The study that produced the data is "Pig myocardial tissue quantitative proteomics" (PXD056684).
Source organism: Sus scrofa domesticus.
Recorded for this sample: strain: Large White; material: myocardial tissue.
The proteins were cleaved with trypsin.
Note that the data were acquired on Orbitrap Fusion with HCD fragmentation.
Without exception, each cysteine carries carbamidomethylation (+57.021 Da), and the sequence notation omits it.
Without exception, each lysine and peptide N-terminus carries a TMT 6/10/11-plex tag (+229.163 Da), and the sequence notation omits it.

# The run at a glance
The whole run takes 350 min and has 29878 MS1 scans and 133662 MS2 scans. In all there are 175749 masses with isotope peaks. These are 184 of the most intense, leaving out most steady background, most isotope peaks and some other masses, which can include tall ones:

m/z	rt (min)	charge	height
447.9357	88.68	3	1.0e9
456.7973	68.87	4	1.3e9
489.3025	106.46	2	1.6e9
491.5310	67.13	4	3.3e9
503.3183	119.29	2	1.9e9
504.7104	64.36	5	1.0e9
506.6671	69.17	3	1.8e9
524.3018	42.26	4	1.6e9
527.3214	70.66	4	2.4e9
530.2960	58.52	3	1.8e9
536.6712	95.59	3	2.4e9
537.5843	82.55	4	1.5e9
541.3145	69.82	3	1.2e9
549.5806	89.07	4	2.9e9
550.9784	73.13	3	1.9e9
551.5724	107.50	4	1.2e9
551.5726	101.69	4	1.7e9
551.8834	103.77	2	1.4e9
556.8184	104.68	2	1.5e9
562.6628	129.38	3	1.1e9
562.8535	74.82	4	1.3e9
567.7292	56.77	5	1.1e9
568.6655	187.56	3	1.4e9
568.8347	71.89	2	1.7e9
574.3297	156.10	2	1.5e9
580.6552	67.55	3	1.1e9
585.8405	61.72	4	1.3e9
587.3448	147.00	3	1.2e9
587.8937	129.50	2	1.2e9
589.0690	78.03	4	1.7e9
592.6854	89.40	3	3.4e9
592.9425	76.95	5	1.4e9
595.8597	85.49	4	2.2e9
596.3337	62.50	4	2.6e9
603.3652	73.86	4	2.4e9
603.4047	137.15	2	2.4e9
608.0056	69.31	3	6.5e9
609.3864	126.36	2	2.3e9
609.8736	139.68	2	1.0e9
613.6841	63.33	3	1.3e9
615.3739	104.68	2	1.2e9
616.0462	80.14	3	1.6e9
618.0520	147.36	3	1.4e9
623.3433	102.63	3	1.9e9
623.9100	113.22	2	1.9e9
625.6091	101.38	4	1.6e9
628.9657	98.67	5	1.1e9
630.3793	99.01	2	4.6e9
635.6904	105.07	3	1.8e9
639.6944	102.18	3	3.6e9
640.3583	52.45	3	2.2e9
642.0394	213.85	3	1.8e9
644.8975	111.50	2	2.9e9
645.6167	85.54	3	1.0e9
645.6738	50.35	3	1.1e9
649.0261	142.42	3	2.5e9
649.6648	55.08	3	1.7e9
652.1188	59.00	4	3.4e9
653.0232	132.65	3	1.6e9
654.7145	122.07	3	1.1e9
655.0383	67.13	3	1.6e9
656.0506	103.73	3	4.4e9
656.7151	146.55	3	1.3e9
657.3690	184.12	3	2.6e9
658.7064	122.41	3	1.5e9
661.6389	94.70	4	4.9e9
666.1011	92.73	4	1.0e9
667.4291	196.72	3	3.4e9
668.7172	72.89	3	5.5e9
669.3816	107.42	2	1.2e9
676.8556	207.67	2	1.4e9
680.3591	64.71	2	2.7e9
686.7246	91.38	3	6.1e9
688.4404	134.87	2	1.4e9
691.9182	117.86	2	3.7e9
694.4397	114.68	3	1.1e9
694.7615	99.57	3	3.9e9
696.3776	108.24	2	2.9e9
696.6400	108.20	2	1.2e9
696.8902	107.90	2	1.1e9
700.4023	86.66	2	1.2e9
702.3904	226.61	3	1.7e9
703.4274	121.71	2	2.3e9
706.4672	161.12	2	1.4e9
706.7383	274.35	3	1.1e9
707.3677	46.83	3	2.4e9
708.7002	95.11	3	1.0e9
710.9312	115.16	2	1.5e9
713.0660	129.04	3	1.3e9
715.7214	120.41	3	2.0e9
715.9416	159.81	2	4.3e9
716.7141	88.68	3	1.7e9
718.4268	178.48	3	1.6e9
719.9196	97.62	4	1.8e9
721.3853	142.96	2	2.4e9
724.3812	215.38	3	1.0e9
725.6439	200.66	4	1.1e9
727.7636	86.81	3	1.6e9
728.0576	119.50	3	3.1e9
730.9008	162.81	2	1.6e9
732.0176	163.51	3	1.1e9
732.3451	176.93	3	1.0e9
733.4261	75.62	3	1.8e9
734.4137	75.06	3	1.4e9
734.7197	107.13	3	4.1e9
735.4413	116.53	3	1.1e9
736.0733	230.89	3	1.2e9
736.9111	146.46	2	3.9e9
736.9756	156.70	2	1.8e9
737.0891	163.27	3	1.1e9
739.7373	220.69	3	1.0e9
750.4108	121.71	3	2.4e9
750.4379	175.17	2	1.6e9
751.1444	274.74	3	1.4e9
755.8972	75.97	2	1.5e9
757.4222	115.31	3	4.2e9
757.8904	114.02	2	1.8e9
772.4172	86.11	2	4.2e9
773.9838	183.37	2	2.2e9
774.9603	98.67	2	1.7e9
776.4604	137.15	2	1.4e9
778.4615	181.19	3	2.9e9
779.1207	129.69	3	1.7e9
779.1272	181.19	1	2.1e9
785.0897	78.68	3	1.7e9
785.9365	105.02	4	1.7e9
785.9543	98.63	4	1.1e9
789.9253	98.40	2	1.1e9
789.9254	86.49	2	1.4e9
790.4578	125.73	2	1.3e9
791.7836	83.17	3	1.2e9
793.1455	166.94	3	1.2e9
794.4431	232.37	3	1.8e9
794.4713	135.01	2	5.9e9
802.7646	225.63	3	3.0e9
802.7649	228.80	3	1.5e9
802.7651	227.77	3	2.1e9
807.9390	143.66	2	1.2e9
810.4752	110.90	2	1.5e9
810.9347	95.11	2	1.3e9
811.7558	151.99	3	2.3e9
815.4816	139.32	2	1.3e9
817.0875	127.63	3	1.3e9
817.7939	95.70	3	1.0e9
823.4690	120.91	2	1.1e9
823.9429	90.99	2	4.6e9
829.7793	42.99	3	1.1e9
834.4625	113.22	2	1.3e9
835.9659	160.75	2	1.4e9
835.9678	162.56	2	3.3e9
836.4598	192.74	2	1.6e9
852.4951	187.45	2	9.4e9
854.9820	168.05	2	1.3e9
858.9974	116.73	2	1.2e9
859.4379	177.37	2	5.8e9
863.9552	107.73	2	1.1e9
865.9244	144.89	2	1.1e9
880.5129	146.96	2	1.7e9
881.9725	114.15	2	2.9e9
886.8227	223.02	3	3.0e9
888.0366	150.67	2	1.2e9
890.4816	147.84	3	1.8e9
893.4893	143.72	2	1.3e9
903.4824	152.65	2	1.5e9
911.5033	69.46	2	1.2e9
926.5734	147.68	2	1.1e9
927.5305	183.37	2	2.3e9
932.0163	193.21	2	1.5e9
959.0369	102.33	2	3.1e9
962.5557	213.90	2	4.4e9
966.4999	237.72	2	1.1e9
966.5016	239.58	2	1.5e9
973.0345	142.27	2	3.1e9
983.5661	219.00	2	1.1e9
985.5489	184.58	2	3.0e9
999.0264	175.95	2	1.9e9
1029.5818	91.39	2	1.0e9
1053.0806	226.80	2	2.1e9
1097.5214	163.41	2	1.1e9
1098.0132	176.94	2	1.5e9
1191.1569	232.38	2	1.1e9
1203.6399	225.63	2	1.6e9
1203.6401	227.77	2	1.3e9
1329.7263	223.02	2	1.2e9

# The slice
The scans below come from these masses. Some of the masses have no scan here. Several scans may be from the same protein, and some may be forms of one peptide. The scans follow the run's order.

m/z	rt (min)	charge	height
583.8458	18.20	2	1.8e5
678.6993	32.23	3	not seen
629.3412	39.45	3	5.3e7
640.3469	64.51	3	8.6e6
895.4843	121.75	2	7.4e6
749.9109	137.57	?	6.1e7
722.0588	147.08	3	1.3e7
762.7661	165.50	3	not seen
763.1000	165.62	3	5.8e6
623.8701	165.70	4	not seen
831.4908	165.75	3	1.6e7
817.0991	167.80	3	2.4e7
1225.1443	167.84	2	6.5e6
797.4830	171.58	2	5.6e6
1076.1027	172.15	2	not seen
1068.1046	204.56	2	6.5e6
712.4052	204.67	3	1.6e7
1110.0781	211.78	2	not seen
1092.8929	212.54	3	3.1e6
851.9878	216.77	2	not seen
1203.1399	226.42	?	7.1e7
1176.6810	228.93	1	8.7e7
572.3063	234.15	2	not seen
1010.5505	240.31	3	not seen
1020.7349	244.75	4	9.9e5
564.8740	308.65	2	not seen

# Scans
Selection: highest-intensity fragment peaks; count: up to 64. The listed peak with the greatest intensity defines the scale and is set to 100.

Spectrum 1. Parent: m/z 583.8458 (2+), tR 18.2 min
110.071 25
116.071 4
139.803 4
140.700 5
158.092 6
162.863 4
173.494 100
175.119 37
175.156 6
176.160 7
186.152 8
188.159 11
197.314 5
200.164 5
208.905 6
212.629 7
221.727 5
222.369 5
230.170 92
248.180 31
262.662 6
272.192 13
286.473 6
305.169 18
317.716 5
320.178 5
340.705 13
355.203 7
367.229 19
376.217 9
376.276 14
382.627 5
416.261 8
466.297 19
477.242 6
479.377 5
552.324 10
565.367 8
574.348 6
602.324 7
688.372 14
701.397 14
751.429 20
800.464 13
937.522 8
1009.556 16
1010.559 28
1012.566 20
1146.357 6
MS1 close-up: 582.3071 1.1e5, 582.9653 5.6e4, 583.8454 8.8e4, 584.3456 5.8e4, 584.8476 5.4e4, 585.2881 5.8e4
Match: HVVGEIQR (99%)
Assigned peaks:
ion	m/z
whole tag	230.170
y1+	175.119
immonium H	110.071
b5+	751.429
b1+	367.229
b2+	466.297
y6+	701.397
y7+	800.464
b5++	376.217
y3+	416.261
b3+	565.367
y5+	602.324
y1-NH3+	158.092

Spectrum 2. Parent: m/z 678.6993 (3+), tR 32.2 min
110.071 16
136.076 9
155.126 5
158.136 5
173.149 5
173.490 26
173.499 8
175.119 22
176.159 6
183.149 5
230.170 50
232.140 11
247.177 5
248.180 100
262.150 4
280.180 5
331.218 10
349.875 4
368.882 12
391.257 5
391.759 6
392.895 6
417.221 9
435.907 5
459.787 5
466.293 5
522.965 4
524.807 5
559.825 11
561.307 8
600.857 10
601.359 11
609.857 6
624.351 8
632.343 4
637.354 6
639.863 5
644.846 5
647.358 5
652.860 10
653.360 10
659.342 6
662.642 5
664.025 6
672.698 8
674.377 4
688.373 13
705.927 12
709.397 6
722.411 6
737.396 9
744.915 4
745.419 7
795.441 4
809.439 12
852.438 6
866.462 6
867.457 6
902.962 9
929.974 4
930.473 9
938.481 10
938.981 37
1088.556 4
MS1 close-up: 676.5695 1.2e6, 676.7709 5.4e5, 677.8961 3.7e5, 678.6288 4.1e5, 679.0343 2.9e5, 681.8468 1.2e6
Match: TTEAEKQELENQR (99%)
Assigned peaks:
ion	m/z
whole tag	230.170
y1+	175.119
b8++	688.373
b10++	809.439
b6++	559.825
b1+	331.218
y10++	737.396
y3+	417.221
b3+	561.307
precursor-H2O+++	672.698
b9++ iso1	745.419
y8++	637.354
y5+	659.342
y12++	852.438
b11++	866.462
b4+	632.343
b9++	744.915

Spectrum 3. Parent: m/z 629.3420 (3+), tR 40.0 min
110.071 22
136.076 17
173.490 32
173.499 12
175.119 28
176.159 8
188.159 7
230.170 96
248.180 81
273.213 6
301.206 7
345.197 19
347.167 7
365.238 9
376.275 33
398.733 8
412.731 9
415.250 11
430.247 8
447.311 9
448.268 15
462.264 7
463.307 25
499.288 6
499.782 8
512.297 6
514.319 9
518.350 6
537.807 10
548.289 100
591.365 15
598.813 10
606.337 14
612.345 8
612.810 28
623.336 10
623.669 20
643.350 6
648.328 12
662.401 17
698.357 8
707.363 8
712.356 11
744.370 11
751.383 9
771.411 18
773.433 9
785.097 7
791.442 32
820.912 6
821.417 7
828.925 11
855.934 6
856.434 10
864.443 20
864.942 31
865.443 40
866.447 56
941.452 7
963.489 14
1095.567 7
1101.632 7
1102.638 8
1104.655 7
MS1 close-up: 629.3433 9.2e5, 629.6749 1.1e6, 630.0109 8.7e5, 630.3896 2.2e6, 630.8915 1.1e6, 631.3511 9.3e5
Match: no reliable match

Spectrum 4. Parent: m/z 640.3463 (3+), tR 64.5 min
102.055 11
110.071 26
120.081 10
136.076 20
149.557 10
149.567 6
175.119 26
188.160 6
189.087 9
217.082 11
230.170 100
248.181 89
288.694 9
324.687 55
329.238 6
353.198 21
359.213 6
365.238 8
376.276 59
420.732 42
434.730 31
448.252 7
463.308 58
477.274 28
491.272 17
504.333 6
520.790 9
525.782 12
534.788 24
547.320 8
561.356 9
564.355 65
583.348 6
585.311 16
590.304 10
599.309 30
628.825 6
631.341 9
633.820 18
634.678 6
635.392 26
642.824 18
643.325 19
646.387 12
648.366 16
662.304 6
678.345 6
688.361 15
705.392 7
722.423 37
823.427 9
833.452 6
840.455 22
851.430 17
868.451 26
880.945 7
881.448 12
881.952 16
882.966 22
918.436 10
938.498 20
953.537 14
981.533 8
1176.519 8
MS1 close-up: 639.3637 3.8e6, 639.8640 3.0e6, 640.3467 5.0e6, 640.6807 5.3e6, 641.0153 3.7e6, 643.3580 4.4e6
Match: RFDGYISESATSK (99%)
Assigned peaks:
ion	m/z
whole tag	230.170
y3+	564.355
y1+	376.276
y2+	463.308
b3++	324.687
y5+	722.423
b5++	434.730
b8++	599.309
y4+	635.392
b5+	868.451
b7++	534.788
a5+	840.455
b4++	353.198
y7+	938.498
immonium Y	136.076
b9++ iso1	643.325
b9-H2O++	633.820
b9++	642.824
b5-NH3+	851.430
b6++	491.272
b3+	648.366
b4-NH3+	688.361
a6+	953.537
b7-H2O++	525.782
immonium E	102.055
internal SE	217.082
b8-H2O++	590.304
immonium F	120.081
b3-NH3+	631.341
internal TS	189.087
b6+	981.533
b4+	705.392
precursor-NH3+++	634.678
b10++	678.345
y6-H2O+	833.452

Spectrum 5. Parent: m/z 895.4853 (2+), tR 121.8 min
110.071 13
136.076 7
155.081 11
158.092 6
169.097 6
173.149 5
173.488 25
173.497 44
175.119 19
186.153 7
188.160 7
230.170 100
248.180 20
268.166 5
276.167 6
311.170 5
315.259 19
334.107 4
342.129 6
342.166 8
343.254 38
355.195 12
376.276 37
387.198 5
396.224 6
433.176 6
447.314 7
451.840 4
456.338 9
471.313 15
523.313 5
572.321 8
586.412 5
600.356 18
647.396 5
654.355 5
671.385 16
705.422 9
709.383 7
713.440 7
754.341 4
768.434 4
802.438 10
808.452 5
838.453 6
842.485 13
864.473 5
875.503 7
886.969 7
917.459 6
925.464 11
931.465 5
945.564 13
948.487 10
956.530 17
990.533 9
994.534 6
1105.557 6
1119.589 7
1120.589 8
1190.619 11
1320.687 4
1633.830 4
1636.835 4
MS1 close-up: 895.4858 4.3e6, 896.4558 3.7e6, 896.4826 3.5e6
Match: LQELENYPGIQTR (99%)
Assigned peaks:
ion	m/z
whole tag	230.170
b1+	343.254
a1+	315.259
y1+	175.119
b3+	600.356
b6+	956.530
y6+	671.385
b2+	471.313
b5+	842.485
y10+	1190.619
y8+	948.487
b7+ iso1	1120.589
precursor-NH3++	886.969
immonium Y	136.076
b7+	1119.589
b4+	713.440
y1-NH3+	158.092
internal PGIQ	396.224
y2+	276.167
internal PGI	268.166
y3-NH3+	387.198
y6-NH3+	654.355
y8-NH3+	931.465
Probable co-eluting peptide: ILACDDLDEAAK (2+, m/z 896.48): y1+ 376.276, y2+ 447.314, b2+ 456.338, y4+ 647.396, b5+ 802.438, y6+ 875.503, b6+ 917.459, y7+ 990.533, y8+ 1105.557

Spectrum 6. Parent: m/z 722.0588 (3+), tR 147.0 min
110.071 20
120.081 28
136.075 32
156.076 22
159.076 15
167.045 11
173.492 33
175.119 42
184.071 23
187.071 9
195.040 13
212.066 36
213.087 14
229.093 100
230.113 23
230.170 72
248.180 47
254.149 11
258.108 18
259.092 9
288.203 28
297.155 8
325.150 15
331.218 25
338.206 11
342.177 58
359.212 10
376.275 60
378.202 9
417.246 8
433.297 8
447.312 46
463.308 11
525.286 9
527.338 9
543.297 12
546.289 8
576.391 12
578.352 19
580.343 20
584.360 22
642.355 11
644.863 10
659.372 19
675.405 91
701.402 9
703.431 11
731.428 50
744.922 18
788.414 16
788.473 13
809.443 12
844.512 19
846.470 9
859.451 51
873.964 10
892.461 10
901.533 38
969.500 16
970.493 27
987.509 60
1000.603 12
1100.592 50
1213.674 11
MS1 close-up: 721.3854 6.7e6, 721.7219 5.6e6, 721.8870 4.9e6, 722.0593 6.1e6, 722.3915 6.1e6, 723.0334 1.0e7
Match: TPVGFIGVGNM[Oxidation]GNPMAK (99%)
Assigned peaks:
ion	m/z
y4+	675.405
whole tag	230.170
y1+	376.275
b5+	731.428
y2+	447.312
b7+	901.533
immonium F	120.081
b1+	331.218
b4+	584.360
b6+	844.512
y3+	578.352
b8+	1000.603
a5+	703.431
internal PVG	254.149
y4++	338.206
y6+	846.470
b3+	527.338

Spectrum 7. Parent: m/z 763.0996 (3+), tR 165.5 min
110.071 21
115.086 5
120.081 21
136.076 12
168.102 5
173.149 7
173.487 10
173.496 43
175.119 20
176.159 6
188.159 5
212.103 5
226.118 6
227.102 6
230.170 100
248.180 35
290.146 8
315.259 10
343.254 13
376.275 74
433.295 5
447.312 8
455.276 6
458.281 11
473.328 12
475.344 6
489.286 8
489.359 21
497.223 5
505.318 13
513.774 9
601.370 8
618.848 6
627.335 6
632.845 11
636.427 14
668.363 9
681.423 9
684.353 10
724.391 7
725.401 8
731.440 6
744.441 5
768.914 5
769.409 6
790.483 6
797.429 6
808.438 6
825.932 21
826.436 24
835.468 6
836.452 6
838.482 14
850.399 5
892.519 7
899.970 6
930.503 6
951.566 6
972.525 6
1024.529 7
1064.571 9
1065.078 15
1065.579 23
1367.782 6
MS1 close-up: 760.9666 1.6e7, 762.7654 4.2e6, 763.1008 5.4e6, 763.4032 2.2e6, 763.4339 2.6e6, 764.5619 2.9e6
Match: IQARPNPEEALSDFLK picked at isotope +1 (99%)
Assigned peaks:
ion	m/z
whole tag	230.170
y1+	376.275
b13++ iso1	826.436
immonium F	120.081
y2+	489.359
b13++	825.932
y3+	636.427
y5+	838.482
b1+	343.254
b9++	632.845
a1+	315.259
b4-NH3+	681.423
b10++	668.363
b6-NH3+	892.519
y14-NH3++	899.970
y15++	972.525
b6++	455.276
y6+	951.566

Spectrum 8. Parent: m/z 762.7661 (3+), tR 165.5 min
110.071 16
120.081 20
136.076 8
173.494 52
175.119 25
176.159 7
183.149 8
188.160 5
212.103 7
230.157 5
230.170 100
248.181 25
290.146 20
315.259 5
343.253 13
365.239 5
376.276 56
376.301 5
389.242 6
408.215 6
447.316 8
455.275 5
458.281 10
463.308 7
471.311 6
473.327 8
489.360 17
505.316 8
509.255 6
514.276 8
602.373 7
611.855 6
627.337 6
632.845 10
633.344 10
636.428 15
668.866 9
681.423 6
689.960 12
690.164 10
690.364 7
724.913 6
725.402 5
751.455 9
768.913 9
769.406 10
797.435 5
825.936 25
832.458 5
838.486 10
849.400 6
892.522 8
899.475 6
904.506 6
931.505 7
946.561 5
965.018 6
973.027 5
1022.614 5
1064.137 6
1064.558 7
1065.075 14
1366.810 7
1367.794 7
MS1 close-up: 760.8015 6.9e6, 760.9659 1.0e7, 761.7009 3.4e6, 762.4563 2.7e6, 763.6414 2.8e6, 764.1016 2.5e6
Match: IQARPNPEEALSDFLK (99%)
Assigned peaks:
ion	m/z
whole tag	230.170
y1+	376.276
b13++	825.936
immonium F	120.081
y2+	489.360
y3+	636.428
b1+	343.253
b9++ iso1	633.344
y5+	838.486
b9++	632.845
y4+	751.455
b6-NH3+	892.522
b2+	471.311
b4-NH3+	681.423
b14++	899.475
b11++	724.913
b6++	455.275
a1+	315.259
y7+	1022.614

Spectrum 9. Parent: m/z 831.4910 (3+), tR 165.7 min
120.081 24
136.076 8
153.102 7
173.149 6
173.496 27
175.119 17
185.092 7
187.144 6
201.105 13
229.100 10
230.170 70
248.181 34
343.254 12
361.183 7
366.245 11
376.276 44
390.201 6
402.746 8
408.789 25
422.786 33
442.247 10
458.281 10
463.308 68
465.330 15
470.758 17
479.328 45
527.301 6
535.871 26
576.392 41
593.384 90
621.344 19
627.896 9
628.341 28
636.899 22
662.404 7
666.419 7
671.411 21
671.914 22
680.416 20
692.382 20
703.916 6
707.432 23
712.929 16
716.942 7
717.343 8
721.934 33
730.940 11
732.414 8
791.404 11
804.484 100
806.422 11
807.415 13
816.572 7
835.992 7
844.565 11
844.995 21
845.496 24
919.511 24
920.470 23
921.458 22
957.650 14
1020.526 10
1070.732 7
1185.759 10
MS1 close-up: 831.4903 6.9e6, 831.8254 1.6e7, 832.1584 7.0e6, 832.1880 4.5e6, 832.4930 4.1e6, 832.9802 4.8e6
Match: KGSLLIDSSTIDPMISK (99%)
Assigned peaks:
ion	m/z
y5+	804.484
b7++	593.384
whole tag	230.170
y2+	463.308
b5++	479.328
y1+	376.276
y3+	576.392
b10-H2O++	721.934
b4++	422.786
b6++	535.871
y6+	919.511
b12++ iso1	845.496
y4+	707.432
b8++	636.899
b9-H2O++ iso1	671.914
b9-H2O++	671.411
b12++	844.995
b9++	680.416
b5+	957.650
internal PM-CO	201.105
b3++	366.245
b10++	730.940
b4+	844.565
b7+	1185.759
internal PM	229.100
b8-H2O++	627.896
y5++	402.746
b12-H2O++	835.992
b6+	1070.732
a4+	816.572

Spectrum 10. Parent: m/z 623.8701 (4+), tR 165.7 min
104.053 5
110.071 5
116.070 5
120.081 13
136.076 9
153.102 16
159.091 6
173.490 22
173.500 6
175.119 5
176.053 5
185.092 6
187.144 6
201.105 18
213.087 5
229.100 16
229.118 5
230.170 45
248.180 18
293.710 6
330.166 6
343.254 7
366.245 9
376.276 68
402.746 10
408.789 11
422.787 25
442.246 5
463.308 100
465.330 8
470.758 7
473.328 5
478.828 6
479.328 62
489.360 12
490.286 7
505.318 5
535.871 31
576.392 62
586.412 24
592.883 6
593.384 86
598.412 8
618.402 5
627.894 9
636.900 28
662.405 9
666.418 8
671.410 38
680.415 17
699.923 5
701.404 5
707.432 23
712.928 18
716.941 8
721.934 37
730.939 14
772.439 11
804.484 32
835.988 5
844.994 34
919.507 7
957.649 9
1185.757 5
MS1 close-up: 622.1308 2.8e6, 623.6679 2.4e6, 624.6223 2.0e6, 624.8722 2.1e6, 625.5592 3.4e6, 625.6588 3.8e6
Same neutral mass as scan 9, in a different charge state and at about the same time. Shared peaks include scan 9's b12++, y1+, y2+, y3+, y4+, y5+, y5++ and y6+.
Match: KGSLLIDSSTIDPMISK (99%)
Assigned peaks:
ion	m/z
y2+	463.308
b7++	593.384
y1+	376.276
y3+	576.392
b5++	479.328
whole tag	230.170
b9-H2O++	671.410
b10-H2O++	721.934
b12++	844.994
y5+	804.484
b6++	535.871
b8++	636.900
b4++	422.787
y4+	707.432
internal PM-CO	201.105
b9++	680.415
internal PM	229.100
b10++	730.939
y5++	402.746
b3++	366.245
b5+	957.649
b8-H2O++	627.894
y6+	919.507
internal DP-CO	185.092
internal TID	330.166
internal DP	213.087
immonium M	104.053
b7+	1185.757
internal ID	229.118
b12-H2O++	835.988

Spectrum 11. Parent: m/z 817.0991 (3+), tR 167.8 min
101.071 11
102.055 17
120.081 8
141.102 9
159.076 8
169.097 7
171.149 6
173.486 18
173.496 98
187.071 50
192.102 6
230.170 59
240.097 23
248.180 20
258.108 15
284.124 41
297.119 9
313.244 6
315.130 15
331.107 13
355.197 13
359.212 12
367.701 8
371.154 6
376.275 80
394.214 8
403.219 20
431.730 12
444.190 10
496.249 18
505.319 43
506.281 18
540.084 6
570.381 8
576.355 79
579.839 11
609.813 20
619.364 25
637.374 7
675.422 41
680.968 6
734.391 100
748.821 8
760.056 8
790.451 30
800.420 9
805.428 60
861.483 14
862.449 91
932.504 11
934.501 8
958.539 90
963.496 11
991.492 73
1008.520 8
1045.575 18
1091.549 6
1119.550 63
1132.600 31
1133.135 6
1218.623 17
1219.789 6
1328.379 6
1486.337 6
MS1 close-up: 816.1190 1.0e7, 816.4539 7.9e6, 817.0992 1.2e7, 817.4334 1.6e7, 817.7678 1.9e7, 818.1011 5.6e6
Match: EFLDAGEQVVSSPADVAEK (99%)
Assigned peaks:
ion	m/z
b4+	734.391
b6+	862.449
y7+	958.539
y1+	376.275
y3+	576.355
b7+	991.492
b8+	1119.550
b5+	805.428
whole tag	230.170
internal DA	187.071
y2+	505.319
internal PAD	284.124
y4+	675.422
y9+	1132.600
y5+	790.451
b3+	619.364
internal EQ-H2O	240.097
y8+	1045.575
b2+	506.281
immonium E	102.055
b9+	1218.623
internal GEQ	315.130
internal EQ	258.108
y6+	861.483
b1+	359.212
y17-H2O++	963.496
immonium Q	101.071
internal PA-CO	141.102
internal GEQ-H2O	297.119
immonium F	120.081
internal DA-CO	159.076
internal PA	169.097
a8+	1091.549
internal SPAD	371.154

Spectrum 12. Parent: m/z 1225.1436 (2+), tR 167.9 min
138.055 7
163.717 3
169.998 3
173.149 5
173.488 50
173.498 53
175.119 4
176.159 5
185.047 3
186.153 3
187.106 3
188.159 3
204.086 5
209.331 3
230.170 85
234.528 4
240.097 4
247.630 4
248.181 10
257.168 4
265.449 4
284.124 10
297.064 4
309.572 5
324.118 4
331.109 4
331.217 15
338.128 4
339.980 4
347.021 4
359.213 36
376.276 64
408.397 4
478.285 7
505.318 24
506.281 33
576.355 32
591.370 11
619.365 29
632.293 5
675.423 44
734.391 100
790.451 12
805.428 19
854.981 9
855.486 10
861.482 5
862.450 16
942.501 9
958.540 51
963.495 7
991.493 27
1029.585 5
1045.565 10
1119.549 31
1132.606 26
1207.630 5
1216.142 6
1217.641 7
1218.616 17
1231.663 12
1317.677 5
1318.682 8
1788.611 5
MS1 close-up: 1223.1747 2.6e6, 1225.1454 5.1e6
Same neutral mass as scan 11, at another charge and at about the same time. The peaks in common include that scan's y2+, y3+, y4+, y5+, y6+, y7+, y8+ and y9+.
Match: EFLDAGEQVVSSPADVAEK (99%)
Assigned peaks:
ion	m/z
b4+	734.391
whole tag	230.170
y1+	376.276
y7+	958.540
y4+	675.423
b1+	359.213
b2+	506.281
y3+	576.355
b8+	1119.549
b3+	619.365
b7+	991.493
y9+	1132.606
y2+	505.318
b5+	805.428
b9+	1218.616
b6+	862.450
a1+	331.217
y5+	790.451
y10+	1231.663
a3+	591.370
y8+	1045.565
internal PAD	284.124
y17-H2O++	963.495
a2+	478.285
precursor-H2O++	1216.142
y6+	861.482
b10+	1317.677
internal VS	187.106

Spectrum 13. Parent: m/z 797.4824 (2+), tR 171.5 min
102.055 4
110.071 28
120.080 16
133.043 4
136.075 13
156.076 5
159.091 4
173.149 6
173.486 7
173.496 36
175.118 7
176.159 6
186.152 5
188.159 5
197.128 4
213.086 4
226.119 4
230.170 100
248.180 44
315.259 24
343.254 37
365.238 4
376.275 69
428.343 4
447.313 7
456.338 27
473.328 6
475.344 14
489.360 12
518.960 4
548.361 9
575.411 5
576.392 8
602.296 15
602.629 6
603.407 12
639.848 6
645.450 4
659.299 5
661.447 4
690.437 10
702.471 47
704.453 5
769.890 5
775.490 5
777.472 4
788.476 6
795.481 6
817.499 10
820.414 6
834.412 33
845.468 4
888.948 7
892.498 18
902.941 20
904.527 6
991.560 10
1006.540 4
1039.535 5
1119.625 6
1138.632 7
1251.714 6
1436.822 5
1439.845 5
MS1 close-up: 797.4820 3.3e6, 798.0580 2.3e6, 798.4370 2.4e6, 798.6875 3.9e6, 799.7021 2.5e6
Match: ILFSSN[Deamidated]GGIVK (99%)
Assigned peaks:
ion	m/z
whole tag	230.170
y1+	376.275
y5+	702.471
b1+	343.254
b2+	456.338
a1+	315.259
b6+	892.498
immonium F	120.080
y2+	475.344
b3+	603.407
y6+	817.499
b4+	690.437
y8+	991.560
y9+	1138.632
y7+	904.527
y10+	1251.714
precursor-H2O++	788.476
b9+	1119.625
a3+	575.411
a2+	428.343
b8+	1006.540
y4+	645.450
b5+	777.472

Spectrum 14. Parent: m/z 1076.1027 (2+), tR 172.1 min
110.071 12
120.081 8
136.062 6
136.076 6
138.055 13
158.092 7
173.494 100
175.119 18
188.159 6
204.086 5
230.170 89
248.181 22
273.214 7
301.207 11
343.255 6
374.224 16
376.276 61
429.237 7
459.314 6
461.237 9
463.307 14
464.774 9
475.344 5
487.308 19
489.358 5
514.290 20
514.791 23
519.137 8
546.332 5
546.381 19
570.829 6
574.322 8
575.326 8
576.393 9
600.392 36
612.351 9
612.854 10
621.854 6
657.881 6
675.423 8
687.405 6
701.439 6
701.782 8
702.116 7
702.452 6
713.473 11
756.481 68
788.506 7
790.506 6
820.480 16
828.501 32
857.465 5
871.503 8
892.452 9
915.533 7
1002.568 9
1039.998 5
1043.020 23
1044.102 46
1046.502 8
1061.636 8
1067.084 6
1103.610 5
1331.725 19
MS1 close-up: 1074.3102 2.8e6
Against scan 9, this peptide measures about 341.26 Da lighter. Shared peaks include scan 9's y1+, y2+ and y3+.
Match: GSLLIDSSTIDPM[Oxidation]ISK (99%)
Assigned peaks:
ion	m/z
whole tag	230.170
y5-CH4SO+	756.481
y1+	376.276
precursor-CH4SO++	1044.102
b4+	600.392
b6+	828.501
b11+	1331.725
b3+	487.308
b2+	374.224
y5+	820.480
y2+	463.307
b5+	713.473
y3+	576.393
b8+	1002.568
y8++	575.326
y6-CH4SO+	871.503
internal LIDS	429.237
b7+	915.533
a3+	459.314
b9+	1103.610

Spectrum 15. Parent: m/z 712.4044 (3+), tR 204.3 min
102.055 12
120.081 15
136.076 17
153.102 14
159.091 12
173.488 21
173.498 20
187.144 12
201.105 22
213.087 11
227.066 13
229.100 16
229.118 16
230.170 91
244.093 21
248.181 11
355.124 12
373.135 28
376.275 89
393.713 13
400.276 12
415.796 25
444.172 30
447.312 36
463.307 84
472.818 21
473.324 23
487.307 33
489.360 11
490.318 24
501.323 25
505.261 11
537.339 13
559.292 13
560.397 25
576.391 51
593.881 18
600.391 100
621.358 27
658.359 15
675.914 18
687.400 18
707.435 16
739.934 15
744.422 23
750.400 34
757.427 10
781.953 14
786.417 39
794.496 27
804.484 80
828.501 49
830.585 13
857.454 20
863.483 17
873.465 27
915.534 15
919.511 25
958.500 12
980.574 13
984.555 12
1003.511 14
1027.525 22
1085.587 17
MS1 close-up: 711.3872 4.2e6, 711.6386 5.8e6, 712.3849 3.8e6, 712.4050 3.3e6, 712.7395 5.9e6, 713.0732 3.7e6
Relative to scan 14, the neutral mass is about 16.00 Da lighter. Recurring here: that scan's b3+, b4+, b6+, b7+, y1+, y2+ and y3+. Moved by the same mass: that scan's y5+ to 804.484.
Match: GSLLIDSSTIDPMISK (99%)
Assigned peaks:
ion	m/z
b4+	600.391
whole tag	230.170
y1+	376.275
y2+	463.307
y5+	804.484
y3+	576.391
b6+	828.501
b3+	487.307
y6+	919.511
y4+	707.435
b7+	915.534
b8-H2O+	984.555
Probable co-eluting peptide: LEEAGGATSVQIEMNK (3+, m/z 712.39): y2+ 490.318, y3+ 621.358, y4+ 750.400, b6+ 786.417, b7+ 857.454, y5+ 863.483, b8+ 958.500

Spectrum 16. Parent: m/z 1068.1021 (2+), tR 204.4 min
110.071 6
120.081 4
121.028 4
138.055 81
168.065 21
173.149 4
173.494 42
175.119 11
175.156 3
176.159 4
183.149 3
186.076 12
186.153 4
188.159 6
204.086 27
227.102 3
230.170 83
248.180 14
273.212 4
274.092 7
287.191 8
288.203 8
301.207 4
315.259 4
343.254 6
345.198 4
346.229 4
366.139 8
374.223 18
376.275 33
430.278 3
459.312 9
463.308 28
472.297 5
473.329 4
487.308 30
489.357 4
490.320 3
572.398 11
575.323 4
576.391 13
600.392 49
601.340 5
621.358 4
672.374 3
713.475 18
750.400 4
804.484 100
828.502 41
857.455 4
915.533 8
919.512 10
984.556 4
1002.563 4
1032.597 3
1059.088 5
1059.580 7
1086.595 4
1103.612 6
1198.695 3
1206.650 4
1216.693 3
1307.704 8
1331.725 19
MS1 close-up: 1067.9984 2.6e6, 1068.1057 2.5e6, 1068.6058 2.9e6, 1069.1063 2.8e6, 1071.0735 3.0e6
Same neutral mass as scan 15, at another charge and at about the same time. The peaks in common include that scan's b4+, b6+, b7+, y1+, y2+, y3+, y5+ and y6+.
Match: GSLLIDSSTIDPMISK (99%)
Assigned peaks:
ion	m/z
y5+	804.484
whole tag	230.170
b4+	600.392
b6+	828.502
y1+	376.275
b3+	487.308
y2+	463.308
b11+	1331.725
b5+	713.475
b2+	374.223
y3+	576.391
a4+	572.398
y6+	919.512
a3+	459.312
b1+	287.191
b7+	915.533
y10+	1307.704
b9+	1103.612
b8+	1002.563
a2+	346.229
b8-H2O+	984.556
y7+	1032.597
b10+	1216.693
b10-H2O+	1198.695

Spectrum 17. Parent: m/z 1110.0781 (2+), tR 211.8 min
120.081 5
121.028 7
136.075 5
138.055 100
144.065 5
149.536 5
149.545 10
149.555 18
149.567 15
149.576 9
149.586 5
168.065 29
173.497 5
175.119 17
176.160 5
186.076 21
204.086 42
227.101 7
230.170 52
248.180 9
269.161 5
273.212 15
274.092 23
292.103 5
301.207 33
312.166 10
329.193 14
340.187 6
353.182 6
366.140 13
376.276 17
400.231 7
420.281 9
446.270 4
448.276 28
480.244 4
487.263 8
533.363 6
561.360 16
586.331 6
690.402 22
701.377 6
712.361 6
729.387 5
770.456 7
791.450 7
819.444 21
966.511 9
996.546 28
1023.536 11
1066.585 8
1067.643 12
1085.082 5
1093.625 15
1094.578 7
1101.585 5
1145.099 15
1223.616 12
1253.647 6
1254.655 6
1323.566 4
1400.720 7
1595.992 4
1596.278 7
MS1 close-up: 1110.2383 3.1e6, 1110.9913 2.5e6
Match: AFLEEFGAEPELAVSAPGR (99%)
Assigned peaks:
ion	m/z
whole tag	230.170
b1+	301.207
b2+	448.276
y10+	996.546
b4+	690.402
b5+	819.444
y1+	175.119
b3+	561.360
a1+	273.212
y3+	329.193
b9+	1223.616
b7+	1023.536
y3-NH3+	312.166
a2+	420.281
b6+	966.511
y5+	487.263
a8+	1066.585
y4+	400.231
y14+	1400.720
y8+	770.456
a5+	791.450
b8+	1094.578
y13+ iso1	1254.655
y6+	586.331
y13+	1253.647
internal PEL	340.187
a3+	533.363
immonium F	120.081

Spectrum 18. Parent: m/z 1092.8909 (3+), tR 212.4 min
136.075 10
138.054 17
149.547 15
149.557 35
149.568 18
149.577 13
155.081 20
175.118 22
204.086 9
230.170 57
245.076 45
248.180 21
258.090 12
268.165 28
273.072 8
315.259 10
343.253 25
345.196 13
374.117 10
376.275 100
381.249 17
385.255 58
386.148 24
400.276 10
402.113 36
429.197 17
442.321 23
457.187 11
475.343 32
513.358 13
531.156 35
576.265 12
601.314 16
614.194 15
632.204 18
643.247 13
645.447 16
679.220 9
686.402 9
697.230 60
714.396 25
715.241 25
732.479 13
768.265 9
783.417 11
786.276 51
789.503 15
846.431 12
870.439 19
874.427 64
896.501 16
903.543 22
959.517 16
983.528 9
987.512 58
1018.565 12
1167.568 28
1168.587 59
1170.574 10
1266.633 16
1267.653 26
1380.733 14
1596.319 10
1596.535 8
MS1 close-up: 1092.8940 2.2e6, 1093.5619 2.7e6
Match: DAQGLCIPCQAGEPGLLVGQINQQDPLR (90%)
Assigned peaks:
ion	m/z
b6+	874.427
y3+	385.255
b7+	987.512
whole tag	230.170
internal PGL	268.165
b5+	714.396
internal PCQ	386.148
y1+	175.118
y7+	870.439
internal PGLL	381.249
b4+	601.314
a7+	959.517
b1+	345.196
internal PCQAGE	643.247
a6+	846.431
internal PCQA	457.187
a5+	686.402
y8+	983.528

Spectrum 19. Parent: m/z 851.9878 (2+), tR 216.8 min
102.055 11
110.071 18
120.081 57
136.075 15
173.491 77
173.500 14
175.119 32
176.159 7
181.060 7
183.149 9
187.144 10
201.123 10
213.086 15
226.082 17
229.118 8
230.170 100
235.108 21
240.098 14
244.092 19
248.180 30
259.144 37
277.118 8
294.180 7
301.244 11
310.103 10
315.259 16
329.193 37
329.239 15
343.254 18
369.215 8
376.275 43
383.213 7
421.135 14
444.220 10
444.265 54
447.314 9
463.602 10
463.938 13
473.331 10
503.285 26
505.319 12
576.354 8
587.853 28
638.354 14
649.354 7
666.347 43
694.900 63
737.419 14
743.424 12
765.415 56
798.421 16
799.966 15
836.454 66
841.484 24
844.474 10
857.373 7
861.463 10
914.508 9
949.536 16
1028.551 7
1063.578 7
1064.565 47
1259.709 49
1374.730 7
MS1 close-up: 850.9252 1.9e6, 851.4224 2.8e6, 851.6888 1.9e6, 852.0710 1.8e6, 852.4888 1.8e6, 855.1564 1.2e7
Match: VDPVSGGLSNLLFR (90%)
Assigned peaks:
ion	m/z
whole tag	230.170
immonium F	120.081
b2+	444.265
y12+	1259.709
y1+	175.119
b1+	329.239
a1+	301.244
y13+	1374.730
y10+	1063.578

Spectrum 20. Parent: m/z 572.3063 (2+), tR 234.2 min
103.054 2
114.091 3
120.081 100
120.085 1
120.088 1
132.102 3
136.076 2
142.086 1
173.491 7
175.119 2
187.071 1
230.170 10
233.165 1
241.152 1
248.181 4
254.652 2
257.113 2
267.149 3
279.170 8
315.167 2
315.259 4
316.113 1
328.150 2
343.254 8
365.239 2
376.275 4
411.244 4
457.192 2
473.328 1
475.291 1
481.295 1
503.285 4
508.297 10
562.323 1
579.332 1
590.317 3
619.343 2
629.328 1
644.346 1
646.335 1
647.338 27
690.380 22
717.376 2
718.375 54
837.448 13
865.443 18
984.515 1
Match: ICSGAFFL (99%)
Assigned peaks:
ion	m/z
immonium F	120.081
b5+	718.375
b4+	647.338
a5+	690.380
b6+	865.443
a6+	837.448
whole tag	230.170
b1+	343.254
y2+	279.170
b2+	503.285
a1+	315.259
b3+	590.317
y1+	132.102
y1-H2O+	114.091
a4+	619.343
a3+	562.323
a2+	475.291
b4-H2O+	629.328

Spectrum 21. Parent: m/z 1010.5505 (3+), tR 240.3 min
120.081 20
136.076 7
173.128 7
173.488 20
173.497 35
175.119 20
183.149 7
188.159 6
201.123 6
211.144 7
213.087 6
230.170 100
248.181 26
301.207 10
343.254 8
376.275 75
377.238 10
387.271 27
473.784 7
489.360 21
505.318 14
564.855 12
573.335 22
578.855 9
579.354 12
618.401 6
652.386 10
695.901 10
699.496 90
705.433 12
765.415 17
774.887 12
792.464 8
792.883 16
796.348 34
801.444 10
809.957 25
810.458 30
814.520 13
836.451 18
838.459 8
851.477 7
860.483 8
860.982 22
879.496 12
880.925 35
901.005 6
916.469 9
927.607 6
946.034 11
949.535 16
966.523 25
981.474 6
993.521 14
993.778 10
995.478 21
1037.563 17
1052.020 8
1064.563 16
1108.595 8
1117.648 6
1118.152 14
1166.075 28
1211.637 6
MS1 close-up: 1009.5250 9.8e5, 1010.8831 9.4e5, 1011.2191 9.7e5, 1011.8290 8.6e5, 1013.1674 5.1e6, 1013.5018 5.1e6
Match: FCSGDSRPEGLLPDTQLLDPLLK (90%)
Assigned peaks:
ion	m/z
whole tag	230.170
y4+	699.496
y1+	376.275
b14++	880.925
b5+	796.348
b19++	1166.075
b16++	995.478
y2+	489.360
immonium F	120.081
y18++ iso1	1118.152
y5+	814.520
b12++	774.887
b1+	377.238
b17++	1052.020
y6+	927.607
y18++	1117.648

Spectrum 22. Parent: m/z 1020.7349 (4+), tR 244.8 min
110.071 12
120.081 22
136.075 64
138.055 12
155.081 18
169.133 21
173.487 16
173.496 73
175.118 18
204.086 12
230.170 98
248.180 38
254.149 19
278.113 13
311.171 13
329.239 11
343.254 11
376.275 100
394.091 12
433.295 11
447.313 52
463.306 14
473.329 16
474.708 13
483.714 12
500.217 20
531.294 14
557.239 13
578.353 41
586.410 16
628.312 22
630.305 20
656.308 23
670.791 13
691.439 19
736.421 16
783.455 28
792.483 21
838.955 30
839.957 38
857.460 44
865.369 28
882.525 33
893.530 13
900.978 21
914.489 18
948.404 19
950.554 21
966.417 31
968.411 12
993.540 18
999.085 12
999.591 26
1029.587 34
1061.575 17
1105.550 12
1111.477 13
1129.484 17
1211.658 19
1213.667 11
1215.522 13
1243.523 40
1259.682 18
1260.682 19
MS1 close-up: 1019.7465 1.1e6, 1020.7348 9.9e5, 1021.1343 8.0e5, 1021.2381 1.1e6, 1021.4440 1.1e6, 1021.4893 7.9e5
Match: CWSSDTYNPVPGVMDGVPSANNYQGGFGTTLMAK (90%)
Assigned peaks:
ion	m/z
y1+	376.275
whole tag	230.170
immonium Y	136.075
y2+	447.313
y3+	578.353
b8+	1243.523
b6+	966.417
b5+	865.369
immonium F	120.081
y5+	792.483
y7+	950.554
internal PGVMD	500.217
y4+	691.439
y10+	1211.658
b6-H2O+	948.404
internal VPG	254.149
b7+	1129.484
b7-H2O+	1111.477
internal PGVMDG	557.239
y6+	893.530
internal NPV	311.171
a8+	1215.522

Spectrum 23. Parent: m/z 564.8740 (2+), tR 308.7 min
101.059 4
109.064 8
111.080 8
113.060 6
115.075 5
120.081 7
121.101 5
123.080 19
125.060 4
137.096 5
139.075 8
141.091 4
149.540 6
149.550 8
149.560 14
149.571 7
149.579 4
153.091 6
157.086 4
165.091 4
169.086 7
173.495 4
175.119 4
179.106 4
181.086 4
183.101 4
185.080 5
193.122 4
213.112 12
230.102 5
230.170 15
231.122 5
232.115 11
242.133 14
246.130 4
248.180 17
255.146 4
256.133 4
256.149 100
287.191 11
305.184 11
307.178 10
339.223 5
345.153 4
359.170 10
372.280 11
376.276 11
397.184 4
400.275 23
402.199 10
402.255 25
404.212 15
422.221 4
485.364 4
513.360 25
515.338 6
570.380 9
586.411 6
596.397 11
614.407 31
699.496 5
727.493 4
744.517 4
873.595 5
Match: LSLAIARR (50%)
Assigned peaks:
ion	m/z
b4+	614.407
y3+	402.255
whole tag	230.170
b4-H2O+	596.397
y4+	515.338
a4+	586.411
a5+	699.496
y1+	175.119
b5+	727.493

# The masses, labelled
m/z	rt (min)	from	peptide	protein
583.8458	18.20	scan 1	HVVGEIQR	GALK1
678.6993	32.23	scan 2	TTEAEKQELENQR	SWAP70
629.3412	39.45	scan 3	unknown	-
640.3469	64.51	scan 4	RFDGYISESATSK	Arachidonate--CoA ligase (A0A8D1UR84)
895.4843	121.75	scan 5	LQELENYPGIQTR	BDH2
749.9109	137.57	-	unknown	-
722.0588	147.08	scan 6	TPVGFIGVGNM[Oxidation]GNPMAK	HIBADH
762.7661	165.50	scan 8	IQARPNPEEALSDFLK	BDH2
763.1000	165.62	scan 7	IQARPNPEEALSDFLK picked at isotope +1	BDH2
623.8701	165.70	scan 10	KGSLLIDSSTIDPMISK	HIBADH
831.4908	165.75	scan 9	KGSLLIDSSTIDPMISK	HIBADH
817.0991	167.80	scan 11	EFLDAGEQVVSSPADVAEK	HIBADH
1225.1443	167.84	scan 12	EFLDAGEQVVSSPADVAEK	HIBADH
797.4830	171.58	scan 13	ILFSSN[Deamidated]GGIVK	PTBP1
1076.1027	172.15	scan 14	GSLLIDSSTIDPM[Oxidation]ISK	HIBADH
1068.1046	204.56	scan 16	GSLLIDSSTIDPMISK	HIBADH
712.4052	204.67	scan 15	GSLLIDSSTIDPMISK	HIBADH
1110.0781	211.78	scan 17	AFLEEFGAEPELAVSAPGR	GALK1
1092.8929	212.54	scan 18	DAQGLCIPCQAGEPGLLVGQINQQDPLR	Arachidonate--CoA ligase (A0A8D1UR84)
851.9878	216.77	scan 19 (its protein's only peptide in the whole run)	VDPVSGGLSNLLFR	CHKB (rests on one peptide)
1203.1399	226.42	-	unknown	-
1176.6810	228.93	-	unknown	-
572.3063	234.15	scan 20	ICSGAFFL	Arachidonate--CoA ligase (A0A8D1UR84)
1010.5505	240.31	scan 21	FCSGDSRPEGLLPDTQLLDPLLK	Arachidonate--CoA ligase (A0A8D1UR84)
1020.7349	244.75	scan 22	CWSSDTYNPVPGVMDGVPSANNYQGGFGTTLMAK	HIBADH
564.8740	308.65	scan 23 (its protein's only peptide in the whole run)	LSLAIARR (uncertain)	IL26, if the peptide is right (rests on one peptide)

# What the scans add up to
- Scans 1 and 17: 2 peptides of Galactokinase (GALK1, A0A5G2QDU1). These scans cover residues 19-37 and 322-329 of its 414 residues.
- Scans 4, 18, 20 and 21: 4 peptides of Arachidonate--CoA ligase (A0A8D1UR84). These scans cover residues 220-242, 451-491 and 656-663 of its 663 residues.
- Scans 5, 7 and 8: 2 peptides of Dehydrogenase/reductase SDR family member 6 (BDH2, A0A8D1NLI5). These scans cover residues 43-55 and 189-204 of its 245 residues.
- Scans 6, 9, 10, 11, 12, 14, 15, 16 and 22: 5 peptides of 3-hydroxyisobutyrate dehydrogenase, mitochondrial (HIBADH, A0A0B8S072). These scans cover residues 40-56, 77-95, 125-141 and 251-284 of its 336 residues.